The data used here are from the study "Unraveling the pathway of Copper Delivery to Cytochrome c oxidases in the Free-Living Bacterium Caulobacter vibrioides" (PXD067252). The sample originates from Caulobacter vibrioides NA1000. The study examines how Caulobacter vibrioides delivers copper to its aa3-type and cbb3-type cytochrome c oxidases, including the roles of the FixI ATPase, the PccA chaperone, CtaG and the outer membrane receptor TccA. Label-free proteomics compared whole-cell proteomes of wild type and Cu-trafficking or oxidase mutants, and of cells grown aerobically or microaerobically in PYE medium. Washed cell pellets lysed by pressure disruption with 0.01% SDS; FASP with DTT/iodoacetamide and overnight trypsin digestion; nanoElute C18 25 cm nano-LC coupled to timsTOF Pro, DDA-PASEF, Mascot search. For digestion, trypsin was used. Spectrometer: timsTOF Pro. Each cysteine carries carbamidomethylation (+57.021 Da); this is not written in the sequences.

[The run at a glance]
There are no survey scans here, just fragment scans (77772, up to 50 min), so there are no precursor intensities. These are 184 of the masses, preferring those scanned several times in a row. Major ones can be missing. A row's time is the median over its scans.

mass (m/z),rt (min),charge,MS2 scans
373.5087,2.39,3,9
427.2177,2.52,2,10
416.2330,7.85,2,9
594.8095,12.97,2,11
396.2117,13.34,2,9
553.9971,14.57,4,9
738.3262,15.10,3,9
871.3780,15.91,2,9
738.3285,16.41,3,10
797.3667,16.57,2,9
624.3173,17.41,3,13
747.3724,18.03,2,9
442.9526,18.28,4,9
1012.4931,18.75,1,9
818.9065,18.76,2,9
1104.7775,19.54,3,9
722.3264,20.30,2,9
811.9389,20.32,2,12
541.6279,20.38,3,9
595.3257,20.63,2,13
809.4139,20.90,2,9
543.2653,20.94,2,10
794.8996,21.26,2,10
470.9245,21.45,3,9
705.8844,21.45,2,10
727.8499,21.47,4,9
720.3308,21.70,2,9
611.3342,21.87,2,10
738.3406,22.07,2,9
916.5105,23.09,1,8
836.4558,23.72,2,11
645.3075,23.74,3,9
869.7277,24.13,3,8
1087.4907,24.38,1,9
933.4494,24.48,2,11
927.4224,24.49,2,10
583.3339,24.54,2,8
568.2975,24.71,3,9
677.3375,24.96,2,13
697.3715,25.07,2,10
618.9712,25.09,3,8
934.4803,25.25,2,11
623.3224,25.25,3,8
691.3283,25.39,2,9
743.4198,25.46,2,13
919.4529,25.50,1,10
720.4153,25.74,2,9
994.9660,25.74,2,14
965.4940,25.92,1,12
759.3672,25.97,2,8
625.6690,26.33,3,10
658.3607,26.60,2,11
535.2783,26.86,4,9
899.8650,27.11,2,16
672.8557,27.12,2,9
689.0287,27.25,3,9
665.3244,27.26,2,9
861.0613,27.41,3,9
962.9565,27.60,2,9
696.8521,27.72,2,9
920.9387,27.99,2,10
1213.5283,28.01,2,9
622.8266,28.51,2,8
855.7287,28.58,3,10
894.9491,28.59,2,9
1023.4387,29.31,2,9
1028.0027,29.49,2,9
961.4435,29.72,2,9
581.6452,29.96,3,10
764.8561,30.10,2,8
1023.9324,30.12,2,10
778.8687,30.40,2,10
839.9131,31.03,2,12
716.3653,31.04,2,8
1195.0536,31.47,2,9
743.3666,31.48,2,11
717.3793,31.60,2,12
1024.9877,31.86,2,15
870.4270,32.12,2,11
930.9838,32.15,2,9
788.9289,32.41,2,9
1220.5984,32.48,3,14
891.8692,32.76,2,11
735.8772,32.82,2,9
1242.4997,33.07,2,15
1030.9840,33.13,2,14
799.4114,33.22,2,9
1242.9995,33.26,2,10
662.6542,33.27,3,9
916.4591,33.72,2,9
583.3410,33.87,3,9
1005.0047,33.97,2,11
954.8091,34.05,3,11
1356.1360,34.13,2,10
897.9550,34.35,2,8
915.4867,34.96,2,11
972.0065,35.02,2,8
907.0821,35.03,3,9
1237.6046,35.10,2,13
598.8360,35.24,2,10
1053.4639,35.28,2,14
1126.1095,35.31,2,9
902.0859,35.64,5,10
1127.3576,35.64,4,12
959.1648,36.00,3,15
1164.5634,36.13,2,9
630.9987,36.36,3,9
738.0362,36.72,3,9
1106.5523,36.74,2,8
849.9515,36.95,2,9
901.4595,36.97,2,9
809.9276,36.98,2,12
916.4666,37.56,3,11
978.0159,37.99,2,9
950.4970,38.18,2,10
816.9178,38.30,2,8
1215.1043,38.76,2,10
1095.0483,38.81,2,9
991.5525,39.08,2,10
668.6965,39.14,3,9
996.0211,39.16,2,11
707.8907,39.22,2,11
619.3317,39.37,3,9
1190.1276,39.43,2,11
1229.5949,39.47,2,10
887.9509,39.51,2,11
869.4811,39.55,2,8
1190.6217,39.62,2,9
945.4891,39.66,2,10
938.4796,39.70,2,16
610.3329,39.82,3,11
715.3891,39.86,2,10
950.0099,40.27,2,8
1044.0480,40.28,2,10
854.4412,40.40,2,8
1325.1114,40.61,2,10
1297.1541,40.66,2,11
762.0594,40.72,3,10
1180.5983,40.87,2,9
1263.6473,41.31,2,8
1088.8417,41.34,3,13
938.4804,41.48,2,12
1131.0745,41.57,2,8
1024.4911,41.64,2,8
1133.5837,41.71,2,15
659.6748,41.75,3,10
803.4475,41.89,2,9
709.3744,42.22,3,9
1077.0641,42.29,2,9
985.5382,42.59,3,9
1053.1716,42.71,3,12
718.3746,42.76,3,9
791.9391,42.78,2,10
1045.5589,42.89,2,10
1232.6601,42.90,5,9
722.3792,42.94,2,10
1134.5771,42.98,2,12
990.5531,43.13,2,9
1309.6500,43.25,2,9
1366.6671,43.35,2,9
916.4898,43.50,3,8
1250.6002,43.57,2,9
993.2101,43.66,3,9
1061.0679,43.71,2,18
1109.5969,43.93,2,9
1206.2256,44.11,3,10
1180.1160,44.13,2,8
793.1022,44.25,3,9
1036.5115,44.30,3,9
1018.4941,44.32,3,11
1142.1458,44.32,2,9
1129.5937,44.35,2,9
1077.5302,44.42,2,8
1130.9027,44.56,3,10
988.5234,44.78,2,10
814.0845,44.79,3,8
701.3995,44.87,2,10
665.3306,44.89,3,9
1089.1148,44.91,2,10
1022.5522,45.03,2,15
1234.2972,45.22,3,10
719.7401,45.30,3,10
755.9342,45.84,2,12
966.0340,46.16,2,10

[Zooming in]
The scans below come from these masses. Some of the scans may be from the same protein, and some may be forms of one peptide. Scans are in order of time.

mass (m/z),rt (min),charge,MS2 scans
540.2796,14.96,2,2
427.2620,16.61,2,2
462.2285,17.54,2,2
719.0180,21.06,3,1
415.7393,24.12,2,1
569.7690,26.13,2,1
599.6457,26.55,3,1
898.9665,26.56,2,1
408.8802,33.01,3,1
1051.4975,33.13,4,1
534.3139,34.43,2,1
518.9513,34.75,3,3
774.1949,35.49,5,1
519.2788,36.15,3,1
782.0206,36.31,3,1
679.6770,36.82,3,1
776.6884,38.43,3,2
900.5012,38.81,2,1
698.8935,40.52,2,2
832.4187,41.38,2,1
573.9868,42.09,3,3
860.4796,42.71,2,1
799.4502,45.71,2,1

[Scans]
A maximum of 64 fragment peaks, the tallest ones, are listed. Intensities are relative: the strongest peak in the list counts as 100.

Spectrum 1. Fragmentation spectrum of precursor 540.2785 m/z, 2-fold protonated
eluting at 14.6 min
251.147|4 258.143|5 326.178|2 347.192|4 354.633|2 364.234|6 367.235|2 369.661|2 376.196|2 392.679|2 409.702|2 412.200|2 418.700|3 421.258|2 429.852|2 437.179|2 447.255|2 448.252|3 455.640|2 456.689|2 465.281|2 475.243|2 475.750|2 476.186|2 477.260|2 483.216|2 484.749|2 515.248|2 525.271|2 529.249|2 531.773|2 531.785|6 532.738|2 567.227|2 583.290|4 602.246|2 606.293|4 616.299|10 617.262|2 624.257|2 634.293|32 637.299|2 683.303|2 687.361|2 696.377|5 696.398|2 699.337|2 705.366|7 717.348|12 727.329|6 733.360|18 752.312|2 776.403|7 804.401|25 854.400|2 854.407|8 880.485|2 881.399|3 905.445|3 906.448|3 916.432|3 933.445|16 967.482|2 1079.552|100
Marked peaks:
  347.19 y3 +AEK
  634.29 b6
  733.36 b7 +V
  804.40 b8 +A
  933.45 b9 +E
  258.14 y2-H2O
  905.45 y9-H2O
  617.26 b6-NH3
  705.37 a7
  776.40 a8
  1079.55 parent
  906.45 y9-H2O iso1
Peptide: RGGYAEVAEK (0.90)
Likely also present: LIHTGSEPAR (2+, m/z 540.79): b3 364.23, b4 465.28, y7 717.35, y8 854.41

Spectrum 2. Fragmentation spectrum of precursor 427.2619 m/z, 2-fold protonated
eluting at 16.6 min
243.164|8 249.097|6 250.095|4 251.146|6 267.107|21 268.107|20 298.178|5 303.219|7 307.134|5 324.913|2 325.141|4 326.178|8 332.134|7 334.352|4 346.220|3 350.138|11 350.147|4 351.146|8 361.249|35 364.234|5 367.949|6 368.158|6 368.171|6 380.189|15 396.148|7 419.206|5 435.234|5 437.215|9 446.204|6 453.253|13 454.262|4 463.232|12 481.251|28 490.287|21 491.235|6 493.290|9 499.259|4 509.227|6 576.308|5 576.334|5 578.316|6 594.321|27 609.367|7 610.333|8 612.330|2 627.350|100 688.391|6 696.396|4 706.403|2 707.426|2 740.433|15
Marked peaks:
  361.25 y3 +TIK
  490.29 y4 +E
  627.35 y5 +H
  740.43 y6 +I
  364.23 b3 +IIH
  594.32 b5 +ET
  346.22 b3-H2O
  576.31 b5-H2O
  350.15 internal HET-H2O
  368.16 internal HET
Peptide: IIHETIK (0.99)

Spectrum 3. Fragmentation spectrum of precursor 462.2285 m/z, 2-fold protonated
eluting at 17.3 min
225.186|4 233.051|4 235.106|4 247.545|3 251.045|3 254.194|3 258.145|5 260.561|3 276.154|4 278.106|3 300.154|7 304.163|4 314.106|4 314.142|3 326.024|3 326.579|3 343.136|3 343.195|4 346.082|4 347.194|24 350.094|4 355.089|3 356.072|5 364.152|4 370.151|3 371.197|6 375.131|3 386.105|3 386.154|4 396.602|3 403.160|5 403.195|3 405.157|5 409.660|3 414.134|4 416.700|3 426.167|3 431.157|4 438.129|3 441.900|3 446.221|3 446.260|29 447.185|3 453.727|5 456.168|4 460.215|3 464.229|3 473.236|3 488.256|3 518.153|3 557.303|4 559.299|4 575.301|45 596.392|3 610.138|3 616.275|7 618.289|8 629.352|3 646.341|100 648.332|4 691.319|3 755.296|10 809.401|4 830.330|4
Marked peaks:
  276.15 y2 +EK
  347.19 y3 +A
  446.26 y4 +V
  575.30 y5 +E
  646.34 y6 +A
  809.40 y7 +Y
  258.15 y2-H2O
  235.11 internal YA
  300.15 internal AEV
  364.15 internal YAE
Peptide: GGYAEVAEK (0.99)

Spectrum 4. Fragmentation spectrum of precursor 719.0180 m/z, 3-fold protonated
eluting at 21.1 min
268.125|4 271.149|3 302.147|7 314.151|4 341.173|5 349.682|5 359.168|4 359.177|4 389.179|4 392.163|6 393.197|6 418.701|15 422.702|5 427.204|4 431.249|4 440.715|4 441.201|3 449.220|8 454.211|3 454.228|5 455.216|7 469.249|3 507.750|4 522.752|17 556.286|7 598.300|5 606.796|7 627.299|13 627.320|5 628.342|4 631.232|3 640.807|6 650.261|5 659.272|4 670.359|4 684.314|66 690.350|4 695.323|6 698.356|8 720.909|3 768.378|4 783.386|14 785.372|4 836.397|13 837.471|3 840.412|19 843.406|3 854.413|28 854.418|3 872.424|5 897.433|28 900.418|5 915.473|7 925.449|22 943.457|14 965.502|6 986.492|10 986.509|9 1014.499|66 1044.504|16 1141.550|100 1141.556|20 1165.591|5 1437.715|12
Marked peaks: none
Peptide: no reliable match

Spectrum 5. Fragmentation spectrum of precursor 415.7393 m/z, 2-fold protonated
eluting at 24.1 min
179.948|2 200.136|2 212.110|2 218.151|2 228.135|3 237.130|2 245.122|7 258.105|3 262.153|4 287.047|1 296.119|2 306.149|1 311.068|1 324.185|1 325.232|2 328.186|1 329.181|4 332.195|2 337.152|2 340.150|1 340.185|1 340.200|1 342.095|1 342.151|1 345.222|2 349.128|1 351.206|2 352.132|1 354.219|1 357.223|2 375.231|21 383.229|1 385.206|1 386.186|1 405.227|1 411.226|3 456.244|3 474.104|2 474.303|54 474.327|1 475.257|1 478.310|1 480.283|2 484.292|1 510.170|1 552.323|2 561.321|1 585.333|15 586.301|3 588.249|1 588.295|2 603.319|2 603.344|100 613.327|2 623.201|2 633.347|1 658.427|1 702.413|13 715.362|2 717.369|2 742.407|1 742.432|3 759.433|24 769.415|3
Marked peaks:
  262.15 y2 +SR
  375.23 y3 +L
  474.30 y4 +V
  603.34 y5 +E
  702.41 y6 +V
  759.43 y7 +G
  228.14 b3 +AGV
  456.24 b5 +EV
  245.12 y2-NH3
  357.22 y3-H2O
  585.33 y5-H2O
  742.41 y7-NH3
  200.14 a3
  328.19 internal VEV
  385.21 internal GVEV
Peptide: AGVEVLSR (0.99)

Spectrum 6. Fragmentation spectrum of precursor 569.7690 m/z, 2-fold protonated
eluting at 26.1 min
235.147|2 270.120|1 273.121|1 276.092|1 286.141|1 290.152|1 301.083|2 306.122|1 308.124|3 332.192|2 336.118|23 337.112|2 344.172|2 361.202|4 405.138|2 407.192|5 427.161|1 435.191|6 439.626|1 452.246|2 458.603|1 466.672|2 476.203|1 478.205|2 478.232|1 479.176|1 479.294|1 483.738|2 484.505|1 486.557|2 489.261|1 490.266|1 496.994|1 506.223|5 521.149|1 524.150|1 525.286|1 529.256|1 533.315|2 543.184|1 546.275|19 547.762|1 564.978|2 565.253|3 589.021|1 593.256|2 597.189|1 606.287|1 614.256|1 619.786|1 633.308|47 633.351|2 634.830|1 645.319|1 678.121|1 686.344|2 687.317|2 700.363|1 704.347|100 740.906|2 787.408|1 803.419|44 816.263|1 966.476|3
Marked peaks:
  361.20 y2 +WR
  489.26 y3 +Q
  546.28 y4 +G
  633.31 y5 +S
  704.35 y6 +A
  803.42 y7 +V
  966.48 y8 +Y
  483.74 y8^2
  336.12 b3 +DGY
  435.19 b4 +V
  506.22 b5 +A
  593.26 b6 +S
  344.17 y2-NH3
  529.26 y4-NH3
  686.34 y6-H2O
  687.32 y6-NH3
  308.12 a3
  407.19 a4
  478.23 a5
  273.12 internal SGQ
Peptide: DGYVASGQWR (0.99)

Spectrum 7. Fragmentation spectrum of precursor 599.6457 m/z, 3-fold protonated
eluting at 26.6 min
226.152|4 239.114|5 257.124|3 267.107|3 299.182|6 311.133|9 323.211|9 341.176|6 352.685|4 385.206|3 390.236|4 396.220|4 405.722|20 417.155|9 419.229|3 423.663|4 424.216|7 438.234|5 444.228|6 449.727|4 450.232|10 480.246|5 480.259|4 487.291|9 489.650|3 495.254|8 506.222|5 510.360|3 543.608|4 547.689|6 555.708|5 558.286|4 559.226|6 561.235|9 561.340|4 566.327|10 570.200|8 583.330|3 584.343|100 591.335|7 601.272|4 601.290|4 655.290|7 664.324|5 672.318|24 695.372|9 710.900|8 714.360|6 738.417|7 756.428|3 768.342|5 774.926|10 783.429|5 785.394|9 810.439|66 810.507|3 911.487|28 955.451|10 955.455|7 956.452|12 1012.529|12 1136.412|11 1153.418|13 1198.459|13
Marked peaks:
  390.24 y3 +KDK
  487.29 y4 +P
  584.34 y5 +P
  810.44 y7 +PE
  405.72 y7^2
  911.49 y8 +T
  1012.53 y9 +T
  783.43 y14^2
  559.23 b5
  672.32 b6 +L
  785.39 b7 +L
  566.33 y5-H2O
  695.37 y6-H2O
  710.90 y13-NH3^2
  774.93 y14-NH3^2
  655.29 b6-NH3
  257.12 internal QQ
  323.21 internal PPK
  417.16 internal CQQ
  438.23 internal PPKD
Peptide: ACQQALLTTPEPPKDK (0.99)

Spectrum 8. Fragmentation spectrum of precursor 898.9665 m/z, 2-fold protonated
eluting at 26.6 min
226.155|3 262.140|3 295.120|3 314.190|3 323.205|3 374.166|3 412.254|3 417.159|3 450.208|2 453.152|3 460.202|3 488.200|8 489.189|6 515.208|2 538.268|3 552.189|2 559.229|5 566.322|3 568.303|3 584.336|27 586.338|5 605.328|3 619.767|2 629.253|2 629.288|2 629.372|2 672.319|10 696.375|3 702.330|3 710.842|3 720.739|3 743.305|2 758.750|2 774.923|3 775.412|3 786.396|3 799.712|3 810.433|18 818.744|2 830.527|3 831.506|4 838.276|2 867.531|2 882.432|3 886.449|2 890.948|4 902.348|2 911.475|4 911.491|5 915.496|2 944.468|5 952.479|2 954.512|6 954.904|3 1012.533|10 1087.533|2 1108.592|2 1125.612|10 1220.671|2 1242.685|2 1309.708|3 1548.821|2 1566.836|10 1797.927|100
Same neutral mass as scan 7, in a different charge state and at about the same time. Recurring here: that scan's b5, b6, y5, y7, y8 and y9.
Marked peaks:
  262.14 y2 +DK
  584.34 y5 +PPK
  810.43 y7 +PE
  911.49 y8 +T
  1012.53 y9 +T
  1125.61 y10 +L
  488.20 b4
  559.23 b5 +A
  672.32 b6 +L
  886.45 b8 +LT
  566.32 y5-H2O
  1108.59 y10-NH3
  1220.67 y11-H2O
  1548.82 y14-NH3
  774.92 y14-NH3^2
  460.20 a4
Peptide: ACQQALLTTPEPPKDK (0.99)

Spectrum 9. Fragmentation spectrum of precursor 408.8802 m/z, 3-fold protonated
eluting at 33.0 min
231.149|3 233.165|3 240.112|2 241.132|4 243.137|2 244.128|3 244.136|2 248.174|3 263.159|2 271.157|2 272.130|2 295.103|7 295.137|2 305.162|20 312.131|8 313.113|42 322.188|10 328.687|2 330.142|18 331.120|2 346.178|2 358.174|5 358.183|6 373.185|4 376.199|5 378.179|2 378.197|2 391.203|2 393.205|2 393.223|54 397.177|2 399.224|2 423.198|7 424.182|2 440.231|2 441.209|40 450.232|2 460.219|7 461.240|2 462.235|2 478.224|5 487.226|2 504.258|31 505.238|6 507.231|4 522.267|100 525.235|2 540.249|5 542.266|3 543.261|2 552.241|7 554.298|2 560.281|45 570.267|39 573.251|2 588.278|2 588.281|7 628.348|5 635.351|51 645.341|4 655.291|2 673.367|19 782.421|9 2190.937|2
Marked peaks: none
Peptide: unknown

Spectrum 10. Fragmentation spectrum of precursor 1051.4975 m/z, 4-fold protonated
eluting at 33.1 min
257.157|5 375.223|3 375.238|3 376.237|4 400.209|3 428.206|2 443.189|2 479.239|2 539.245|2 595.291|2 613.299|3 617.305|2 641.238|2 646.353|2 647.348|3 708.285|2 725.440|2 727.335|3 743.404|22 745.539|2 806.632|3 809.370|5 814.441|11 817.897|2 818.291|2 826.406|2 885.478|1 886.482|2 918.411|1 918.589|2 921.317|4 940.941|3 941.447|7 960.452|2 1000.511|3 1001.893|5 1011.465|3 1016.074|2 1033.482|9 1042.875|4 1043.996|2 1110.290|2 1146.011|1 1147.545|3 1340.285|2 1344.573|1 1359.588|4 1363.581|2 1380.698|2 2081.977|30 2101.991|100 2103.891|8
Marked peaks: none
Peptide: no reliable match

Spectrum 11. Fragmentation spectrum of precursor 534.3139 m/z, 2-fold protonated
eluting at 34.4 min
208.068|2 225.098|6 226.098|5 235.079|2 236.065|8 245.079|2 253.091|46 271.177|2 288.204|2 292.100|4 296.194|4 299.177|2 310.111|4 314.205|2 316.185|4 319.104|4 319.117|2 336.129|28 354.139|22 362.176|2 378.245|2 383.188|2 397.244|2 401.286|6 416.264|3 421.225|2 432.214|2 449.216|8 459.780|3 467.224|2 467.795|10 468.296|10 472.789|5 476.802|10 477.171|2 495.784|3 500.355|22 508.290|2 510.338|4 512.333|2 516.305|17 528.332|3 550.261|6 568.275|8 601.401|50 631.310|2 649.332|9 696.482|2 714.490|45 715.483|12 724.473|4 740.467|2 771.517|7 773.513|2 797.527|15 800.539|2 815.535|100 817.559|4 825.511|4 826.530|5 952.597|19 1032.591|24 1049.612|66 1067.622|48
Marked peaks:
  288.20 y2 +LR
  401.29 y3 +L
  500.36 y4 +V
  601.40 y5 +T
  714.49 y6 +L
  815.54 y7 +T
  952.60 y8 +H
  476.80 y8^2
  253.09 b2 +DH
  354.14 b3 +T
  467.22 b4 +L
  568.28 b5 +T
  271.18 y2-NH3
  696.48 y6-H2O
  797.53 y7-H2O
  467.80 y8-H2O^2
  468.30 y8-NH3^2
  235.08 b2-H2O
  336.13 b3-H2O
  449.22 b4-H2O
  550.26 b5-H2O
  649.33 b6-H2O
  225.10 a2
  1067.62 parent
  314.21 internal LTV
  316.19 internal TLT
Peptide: DHTLTVLLR (0.99)

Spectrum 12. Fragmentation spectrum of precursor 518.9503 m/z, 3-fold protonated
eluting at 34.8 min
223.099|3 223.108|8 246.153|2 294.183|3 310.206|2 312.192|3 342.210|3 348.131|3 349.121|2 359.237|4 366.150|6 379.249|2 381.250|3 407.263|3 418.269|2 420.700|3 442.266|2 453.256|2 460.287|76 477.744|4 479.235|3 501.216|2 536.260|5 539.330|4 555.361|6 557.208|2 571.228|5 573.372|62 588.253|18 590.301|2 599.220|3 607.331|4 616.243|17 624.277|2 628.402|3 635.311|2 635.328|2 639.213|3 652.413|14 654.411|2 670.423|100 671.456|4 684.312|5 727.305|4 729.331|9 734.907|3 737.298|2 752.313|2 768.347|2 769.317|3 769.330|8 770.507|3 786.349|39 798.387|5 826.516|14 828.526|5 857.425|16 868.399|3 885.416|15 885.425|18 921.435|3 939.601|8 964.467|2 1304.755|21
Marked peaks:
  246.15 y2 +AR
  359.24 y3 +L
  460.29 y4 +T
  573.37 y5 +L
  670.42 y6 +P
  826.52 y8 +GV
  939.60 y9 +I
  1304.76 y12 +NNH
  616.24 b5
  729.33 b6 +I
  786.35 b7 +G
  885.43 b8 +V
  342.21 y3-NH3
  555.36 y5-H2O
  652.41 y6-H2O
  599.22 b5-NH3
  768.35 b7-H2O
  769.33 b7-NH3
  868.40 b8-NH3
  964.47 b9-H2O
  590.30 b11-NH3^2
  223.11 a2
  588.25 a5
  857.43 a8
  294.18 internal PLT-H2O
  312.19 internal PLT
  366.15 internal NNH
  479.24 internal NNHI
Peptide: SYNNHIGVPLTLAR (0.99)

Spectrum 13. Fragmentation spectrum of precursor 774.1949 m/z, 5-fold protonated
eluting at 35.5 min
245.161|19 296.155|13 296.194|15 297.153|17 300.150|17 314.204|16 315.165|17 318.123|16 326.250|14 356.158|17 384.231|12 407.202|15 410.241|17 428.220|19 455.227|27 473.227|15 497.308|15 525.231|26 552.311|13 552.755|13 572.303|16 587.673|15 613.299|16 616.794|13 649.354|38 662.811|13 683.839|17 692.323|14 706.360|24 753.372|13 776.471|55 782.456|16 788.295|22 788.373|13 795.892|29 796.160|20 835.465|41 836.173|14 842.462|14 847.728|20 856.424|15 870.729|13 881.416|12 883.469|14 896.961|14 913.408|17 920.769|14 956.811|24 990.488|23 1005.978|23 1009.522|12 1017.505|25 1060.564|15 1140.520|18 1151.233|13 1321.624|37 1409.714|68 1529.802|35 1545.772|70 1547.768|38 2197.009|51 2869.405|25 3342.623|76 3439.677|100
Marked peaks:
  552.31 y4
  649.35 y5 +P
  1060.56 y9
  1409.71 y12 +PHD
  2197.01 y19
  847.73 y22^3 +DTK
  1321.62 y23^2 +T
  881.42 y23^3
  956.81 y25^3 +LL
  3439.68 y31
  315.17 b3 +NVT
  1545.77 b29^2
  297.15 b3-H2O
  410.24 b4-H2O
  883.47 b9-NH3
Peptide: NVTIVGSQTVLLTDTKPDHGEHDPHDEGPKPLEYK (0.90)

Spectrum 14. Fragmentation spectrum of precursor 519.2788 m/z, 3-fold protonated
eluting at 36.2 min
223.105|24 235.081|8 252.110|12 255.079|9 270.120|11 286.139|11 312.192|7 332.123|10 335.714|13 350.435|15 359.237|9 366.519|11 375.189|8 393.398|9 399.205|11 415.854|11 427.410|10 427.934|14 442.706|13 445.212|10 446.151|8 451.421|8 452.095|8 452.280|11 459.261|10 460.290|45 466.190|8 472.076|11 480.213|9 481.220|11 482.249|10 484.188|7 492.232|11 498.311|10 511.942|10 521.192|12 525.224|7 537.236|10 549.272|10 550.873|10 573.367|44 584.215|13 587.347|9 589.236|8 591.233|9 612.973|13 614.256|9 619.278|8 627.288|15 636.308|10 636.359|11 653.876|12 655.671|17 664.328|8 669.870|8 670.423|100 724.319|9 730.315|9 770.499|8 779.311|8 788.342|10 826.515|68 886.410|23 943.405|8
Marked peaks:
  359.24 y3 +LAR
  460.29 y4 +T
  573.37 y5 +L
  670.42 y6 +P
  335.71 y6^2
  826.52 y8 +GV
  730.32 b6
  886.41 b8 +GV
  492.23 b9^2 +P
  587.35 y11-H2O^2
  223.11 a2
  312.19 internal PLT
Peptide: SYNN(+0.98)HIGVPLTLAR (0.40); SYN(+0.98)NHIGVPLTLAR (0.35)
The fragments leave the site open.

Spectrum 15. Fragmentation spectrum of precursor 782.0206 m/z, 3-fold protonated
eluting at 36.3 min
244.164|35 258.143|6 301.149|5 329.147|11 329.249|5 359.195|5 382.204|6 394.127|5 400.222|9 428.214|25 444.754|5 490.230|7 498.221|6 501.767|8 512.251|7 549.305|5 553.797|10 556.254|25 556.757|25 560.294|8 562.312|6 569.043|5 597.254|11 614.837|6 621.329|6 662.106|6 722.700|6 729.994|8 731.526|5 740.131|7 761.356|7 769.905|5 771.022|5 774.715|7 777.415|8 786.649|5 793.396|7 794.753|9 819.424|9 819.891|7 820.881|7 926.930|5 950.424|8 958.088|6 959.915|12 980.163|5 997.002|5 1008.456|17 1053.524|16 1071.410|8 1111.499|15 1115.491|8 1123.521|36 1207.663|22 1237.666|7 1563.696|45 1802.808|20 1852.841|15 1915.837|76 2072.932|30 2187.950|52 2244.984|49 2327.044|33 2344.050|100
Marked peaks:
  244.16 y2 +PK
  359.20 y3 +D
  490.23 y4 +M
  819.89 y14^2
  1008.46 y17^2 +VDY
  2072.93 y18 +G
  2187.95 y19 +D
  729.99 y19^3
  2244.98 y20 +G
  329.15 b4
  428.21 b5 +V
  1852.84 y16-CH4SO
  950.42 y16-NH3^2
  301.15 a4
  400.22 a5
  2344.05 parent
Peptide: VGDGVDYTM(+15.99)DHSTAIYLMDPK (0.85)

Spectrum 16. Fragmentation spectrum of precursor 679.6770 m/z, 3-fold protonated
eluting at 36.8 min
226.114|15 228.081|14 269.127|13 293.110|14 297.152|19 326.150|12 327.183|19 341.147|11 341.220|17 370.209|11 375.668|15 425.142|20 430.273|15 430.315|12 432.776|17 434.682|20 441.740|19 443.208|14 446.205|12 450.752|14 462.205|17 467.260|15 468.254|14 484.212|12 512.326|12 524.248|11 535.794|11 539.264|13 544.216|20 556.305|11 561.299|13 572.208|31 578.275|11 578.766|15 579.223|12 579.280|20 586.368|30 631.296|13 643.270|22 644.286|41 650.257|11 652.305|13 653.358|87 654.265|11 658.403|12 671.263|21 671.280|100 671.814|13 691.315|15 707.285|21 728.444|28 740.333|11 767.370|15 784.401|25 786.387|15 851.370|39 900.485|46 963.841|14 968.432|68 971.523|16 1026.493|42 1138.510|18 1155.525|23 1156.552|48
Marked peaks:
  430.27 y4
  586.37 y6 +GV
  728.44 y8 +AA
  900.49 y10 +N(+0.98)G
  450.75 y10^2
  971.52 y11 +A
  535.79 y12^2 +V
  425.14 b4
  572.21 b5 +F
  671.28 b6 +V
  484.21 b9^2 +PQA
  512.33 y5-NH3
  375.67 b7-H2O^2
  544.22 a5
  297.15 internal PQA
  370.21 internal QAVA
  467.26 internal PQAVA
Peptide: DGHDFVPQAVAN(+0.98)GAAGVLAAR (0.90)

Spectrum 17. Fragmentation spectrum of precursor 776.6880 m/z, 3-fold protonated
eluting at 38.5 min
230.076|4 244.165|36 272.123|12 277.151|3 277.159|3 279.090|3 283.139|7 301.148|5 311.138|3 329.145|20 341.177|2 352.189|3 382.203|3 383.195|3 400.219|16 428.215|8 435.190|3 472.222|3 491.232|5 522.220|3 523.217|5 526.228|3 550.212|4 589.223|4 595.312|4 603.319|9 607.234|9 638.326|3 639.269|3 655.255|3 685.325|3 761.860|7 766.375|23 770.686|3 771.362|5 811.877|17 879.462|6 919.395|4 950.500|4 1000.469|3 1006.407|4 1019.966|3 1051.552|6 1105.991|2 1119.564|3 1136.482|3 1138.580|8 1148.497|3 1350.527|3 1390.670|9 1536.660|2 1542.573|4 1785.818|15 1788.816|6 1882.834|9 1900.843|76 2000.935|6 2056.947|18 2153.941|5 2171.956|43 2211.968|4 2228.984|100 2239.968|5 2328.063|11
Relative to scan 15, the neutral mass is about 16.00 Da lighter. The peaks in common include that scan's b4, b5 and y2. Shifted by that mass, divided by the ion's charge: scan 15's y14^2 to 811.88, y17^2 to 1000.47, y18 to 2056.95, y19 to 2171.96, y20 to 2228.98.
Marked peaks:
  244.17 y2 +PK
  603.32 y5 +LMD
  766.38 y6 +Y
  879.46 y7 +I
  950.50 y8 +A
  1051.55 y9 +T
  1138.58 y10 +S
  638.33 y11^2 +H
  1390.67 y12 +D
  811.88 y14^2 +TM
  1785.82 y15 +Y
  1900.84 y16 +D
  1000.47 y17^2 +V
  2056.95 y18 +G
  2171.96 y19 +D
  2228.98 y20 +G
  272.12 b3 +VGD
  329.15 b4 +G
  428.22 b5 +V
  639.27 b12^2
  341.18 y3-H2O
  472.22 y4-H2O
  1882.83 y16-H2O
  1019.97 y18-H2O^2
  2153.94 y19-H2O
  2211.97 y20-NH3
  1105.99 y20-H2O^2
  311.14 b4-H2O
  400.22 a5
  770.69 parent-H2O^3
  2328.06 parent
  230.08 internal GDG
  435.19 internal GVDY
Peptide: VGDGVDYTMDHSTAIYLMDPK (0.99)

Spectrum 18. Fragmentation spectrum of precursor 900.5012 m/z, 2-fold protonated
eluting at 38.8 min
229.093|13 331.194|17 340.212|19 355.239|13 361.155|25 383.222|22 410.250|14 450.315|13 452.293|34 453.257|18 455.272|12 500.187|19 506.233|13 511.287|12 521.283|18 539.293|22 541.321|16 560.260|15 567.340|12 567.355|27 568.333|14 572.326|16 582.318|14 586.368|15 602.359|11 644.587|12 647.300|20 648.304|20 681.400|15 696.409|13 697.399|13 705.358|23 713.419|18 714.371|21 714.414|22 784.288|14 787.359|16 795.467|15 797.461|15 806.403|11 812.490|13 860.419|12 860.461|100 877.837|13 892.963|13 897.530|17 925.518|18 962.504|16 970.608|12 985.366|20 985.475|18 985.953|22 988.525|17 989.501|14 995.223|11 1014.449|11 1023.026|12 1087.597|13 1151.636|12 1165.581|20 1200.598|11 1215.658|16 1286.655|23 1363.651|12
Marked peaks:
  860.46 y8
  988.53 y9 +Q
  1087.60 y10 +V
  1215.66 y12 +GA
  1286.66 y13 +A
  713.42 b8
  812.49 b9 +V
  383.22 b4-H2O
  567.36 b6-H2O
Peptide: LTSVLAGAVQPGDVVM(+15.99)VK (0.90)

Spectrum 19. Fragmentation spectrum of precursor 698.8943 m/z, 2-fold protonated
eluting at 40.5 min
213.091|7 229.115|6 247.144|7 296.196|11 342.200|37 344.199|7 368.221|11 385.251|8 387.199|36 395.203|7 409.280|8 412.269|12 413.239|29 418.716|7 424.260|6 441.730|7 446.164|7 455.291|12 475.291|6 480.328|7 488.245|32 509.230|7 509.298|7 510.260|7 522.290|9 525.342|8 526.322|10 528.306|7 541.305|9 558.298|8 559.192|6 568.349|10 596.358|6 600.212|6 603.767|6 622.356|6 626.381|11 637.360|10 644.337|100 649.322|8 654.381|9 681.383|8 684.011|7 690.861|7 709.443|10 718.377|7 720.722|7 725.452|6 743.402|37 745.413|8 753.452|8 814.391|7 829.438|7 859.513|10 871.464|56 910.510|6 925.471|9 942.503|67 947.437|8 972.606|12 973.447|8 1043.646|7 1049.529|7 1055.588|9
Marked peaks:
  387.20 y3 +PDR
  488.25 y4 +T
  644.34 y6 +GV
  743.40 y7 +V
  871.46 y8 +Q
  942.50 y9 +A
  1055.59 y10 +L
  528.31 y10^2
  229.12 b2 +LD
  342.20 b3 +L
  455.29 b4 +L
  526.32 b5 +A
  654.38 b6 +Q
  753.45 b7 +V
  925.47 y9-NH3
  637.36 b6-NH3
  725.45 a7
  413.24 internal DLLA
Peptide: LDLLAQVGVTPDR (0.99)

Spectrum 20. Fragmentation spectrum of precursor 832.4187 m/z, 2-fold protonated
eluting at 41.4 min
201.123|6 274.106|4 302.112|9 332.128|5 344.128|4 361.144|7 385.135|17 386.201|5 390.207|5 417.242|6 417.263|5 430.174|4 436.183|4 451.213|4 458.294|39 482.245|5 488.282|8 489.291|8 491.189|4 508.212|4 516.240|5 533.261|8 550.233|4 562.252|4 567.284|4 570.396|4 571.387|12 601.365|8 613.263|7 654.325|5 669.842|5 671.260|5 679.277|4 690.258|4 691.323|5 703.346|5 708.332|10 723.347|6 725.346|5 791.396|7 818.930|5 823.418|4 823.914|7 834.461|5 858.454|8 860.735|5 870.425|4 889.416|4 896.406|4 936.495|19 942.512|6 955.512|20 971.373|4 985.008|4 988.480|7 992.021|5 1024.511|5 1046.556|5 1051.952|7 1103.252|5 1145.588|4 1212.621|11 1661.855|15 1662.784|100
Marked peaks: none
Peptide: none found

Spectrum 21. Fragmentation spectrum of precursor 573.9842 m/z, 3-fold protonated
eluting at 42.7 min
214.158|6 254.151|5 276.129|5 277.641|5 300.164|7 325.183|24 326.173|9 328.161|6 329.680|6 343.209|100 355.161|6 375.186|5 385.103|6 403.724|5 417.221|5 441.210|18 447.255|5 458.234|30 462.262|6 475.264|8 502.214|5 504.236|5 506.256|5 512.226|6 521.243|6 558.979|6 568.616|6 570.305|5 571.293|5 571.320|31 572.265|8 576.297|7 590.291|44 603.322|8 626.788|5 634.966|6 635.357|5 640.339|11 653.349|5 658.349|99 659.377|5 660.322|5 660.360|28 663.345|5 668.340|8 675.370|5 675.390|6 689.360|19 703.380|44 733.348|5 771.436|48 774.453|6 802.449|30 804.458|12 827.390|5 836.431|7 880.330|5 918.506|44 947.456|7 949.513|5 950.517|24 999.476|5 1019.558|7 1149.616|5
Marked peaks:
  343.21 y3 +PAR
  458.23 y4 +D
  571.32 y5 +I
  658.35 y6 +S
  329.68 y6^2
  771.44 y7 +I
  918.51 y8 +F
  590.29 b5
  703.38 b6 +I
  802.45 b7 +V
  949.51 b8 +F
  475.26 b8^2
  1149.62 b10 +IS
  441.21 y4-NH3
  640.34 y6-H2O
  774.45 a7
  326.17 internal IDP
Peptide: AKDFQIVFISIDPAR (0.99)

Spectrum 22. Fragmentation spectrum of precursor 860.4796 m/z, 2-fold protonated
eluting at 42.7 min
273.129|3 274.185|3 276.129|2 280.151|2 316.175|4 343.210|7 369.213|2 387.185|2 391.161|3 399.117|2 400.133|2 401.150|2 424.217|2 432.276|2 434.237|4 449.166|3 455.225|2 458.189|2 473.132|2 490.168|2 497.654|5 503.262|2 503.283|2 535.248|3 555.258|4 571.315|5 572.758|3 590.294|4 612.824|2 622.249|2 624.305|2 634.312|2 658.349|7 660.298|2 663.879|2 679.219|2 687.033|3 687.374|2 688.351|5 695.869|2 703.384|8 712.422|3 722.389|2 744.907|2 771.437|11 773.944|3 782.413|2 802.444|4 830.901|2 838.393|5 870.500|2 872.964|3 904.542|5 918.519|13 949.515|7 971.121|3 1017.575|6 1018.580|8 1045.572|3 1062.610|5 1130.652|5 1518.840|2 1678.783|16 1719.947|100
Same neutral mass as scan 21, in a different charge state and at about the same time. Recurring here: scan 21's b6, b7, b8, y3, y5, y6, y7 and y8.
Marked peaks:
  343.21 y3 +PAR
  571.32 y5 +ID
  658.35 y6 +S
  771.44 y7 +I
  918.52 y8 +F
  1017.58 y9 +V
  1130.65 y10 +I
  590.29 b5
  703.38 b6 +I
  802.44 b7 +V
  949.52 b8 +F
  1062.61 b9 +I
  1045.57 b9-NH3
  1719.95 parent
  391.16 internal DFQ
  1018.58 y9 iso1
Peptide: AKDFQIVFISIDPAR (0.99)

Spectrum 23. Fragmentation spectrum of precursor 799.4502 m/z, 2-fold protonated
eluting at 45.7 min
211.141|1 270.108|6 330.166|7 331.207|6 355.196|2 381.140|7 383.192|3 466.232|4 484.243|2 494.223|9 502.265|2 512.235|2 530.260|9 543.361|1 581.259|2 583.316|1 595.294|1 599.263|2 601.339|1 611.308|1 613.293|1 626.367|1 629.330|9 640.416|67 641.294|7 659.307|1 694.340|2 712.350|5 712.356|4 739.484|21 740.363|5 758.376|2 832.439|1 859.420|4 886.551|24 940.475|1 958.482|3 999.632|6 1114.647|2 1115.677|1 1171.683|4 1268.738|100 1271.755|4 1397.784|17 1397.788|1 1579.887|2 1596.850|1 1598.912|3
Marked peaks:
  331.21 y3 +GVR
  543.36 y5 +LV
  640.42 y6 +P
  739.48 y7 +V
  886.55 y8 +F
  999.63 y9 +L
  1114.65 y10 +D
  1171.68 y11 +G
  1268.74 y12 +P
  1397.78 y13 +E
  330.17 b3 +TVE
  484.24 b5 +PG
  599.26 b6 +D
  712.35 b7 +L
  859.42 b8 +F
  958.48 b9 +V
  626.37 y12-NH3^2
  466.23 b5-H2O
  581.26 b6-H2O
  694.34 b7-H2O
  940.48 b9-H2O
  270.11 internal PGD
  383.19 internal VEPG
  530.26 internal PGDLF
  629.33 internal PGDLFV
Peptide: TVEPGDLFVPLVGVR (0.99)

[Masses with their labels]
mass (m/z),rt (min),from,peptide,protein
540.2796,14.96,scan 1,RGGYAEVAEK,murF
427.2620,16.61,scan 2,IIHETIK,stpD
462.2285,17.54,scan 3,GGYAEVAEK,murF
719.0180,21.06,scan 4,unlabelled,-
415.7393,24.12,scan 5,AGVEVLSR,stpD
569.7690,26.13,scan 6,DGYVASGQWR,CC_2342
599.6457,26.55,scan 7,ACQQALLTTPEPPKDK,stpD
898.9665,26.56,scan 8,ACQQALLTTPEPPKDK,stpD
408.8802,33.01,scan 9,unlabelled,-
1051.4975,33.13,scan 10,unlabelled,-
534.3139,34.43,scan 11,DHTLTVLLR,Polyprenyl-phosphate beta-D-glucosyltransferase (A0A0H3CC09)
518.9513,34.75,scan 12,SYNNHIGVPLTLAR,murF
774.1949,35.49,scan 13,NVTIVGSQTVLLTDTKPDHGEHDPHDEGPKPLEYK,stpD
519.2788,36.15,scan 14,SYNN(+0.98)HIGVPLTLAR (only a guess),"murF, if the peptide is right"
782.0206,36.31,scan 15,VGDGVDYTM(+15.99)DHSTAIYLMDPK,SCO1/SenC family protein (A0A0H3C446)
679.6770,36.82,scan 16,DGHDFVPQAVAN(+0.98)GAAGVLAAR,murF
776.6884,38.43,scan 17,VGDGVDYTMDHSTAIYLMDPK,SCO1/SenC family protein (A0A0H3C446)
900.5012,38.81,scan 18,LTSVLAGAVQPGDVVM(+15.99)VK,murF
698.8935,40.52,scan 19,LDLLAQVGVTPDR,CC_2342
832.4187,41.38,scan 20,unlabelled,-
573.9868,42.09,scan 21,AKDFQIVFISIDPAR,SCO1/SenC family protein (A0A0H3C446)
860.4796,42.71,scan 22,AKDFQIVFISIDPAR,SCO1/SenC family protein (A0A0H3C446)
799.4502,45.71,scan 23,TVEPGDLFVPLVGVR,murF

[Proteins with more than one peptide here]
- Scans 1, 3, 12, 16, 18 and 23: 6 peptides of UDP-N-acetylmuramoyl-tripeptide--D-alanyl-D-alanine ligase (murF, A0A0H3C9K8). These scans cover residues 34-69, 133-146 and 412-439 of its 462 residues. Scan 14 may belong here too.
- Scans 2, 5, 7, 8 and 13: 4 peptides of Stalk cross-band protein StpD (stpD, A0A0H3C9Z9). These scans cover residues 62-68, 169-211 and 239-254 of its 261 residues.
- Scans 6 and 19: 2 peptides of dTTP/UTP pyrophosphatase (CC_2342, Q9A5V5). These scans cover residues 17-29 and 139-148 of its 193 residues.
- Scans 15, 17, 21 and 22: 2 peptides of SCO1/SenC family protein (CCNA_00249, A0A0H3C446). These scans cover residues 92-106 and 149-169 of its 196 residues.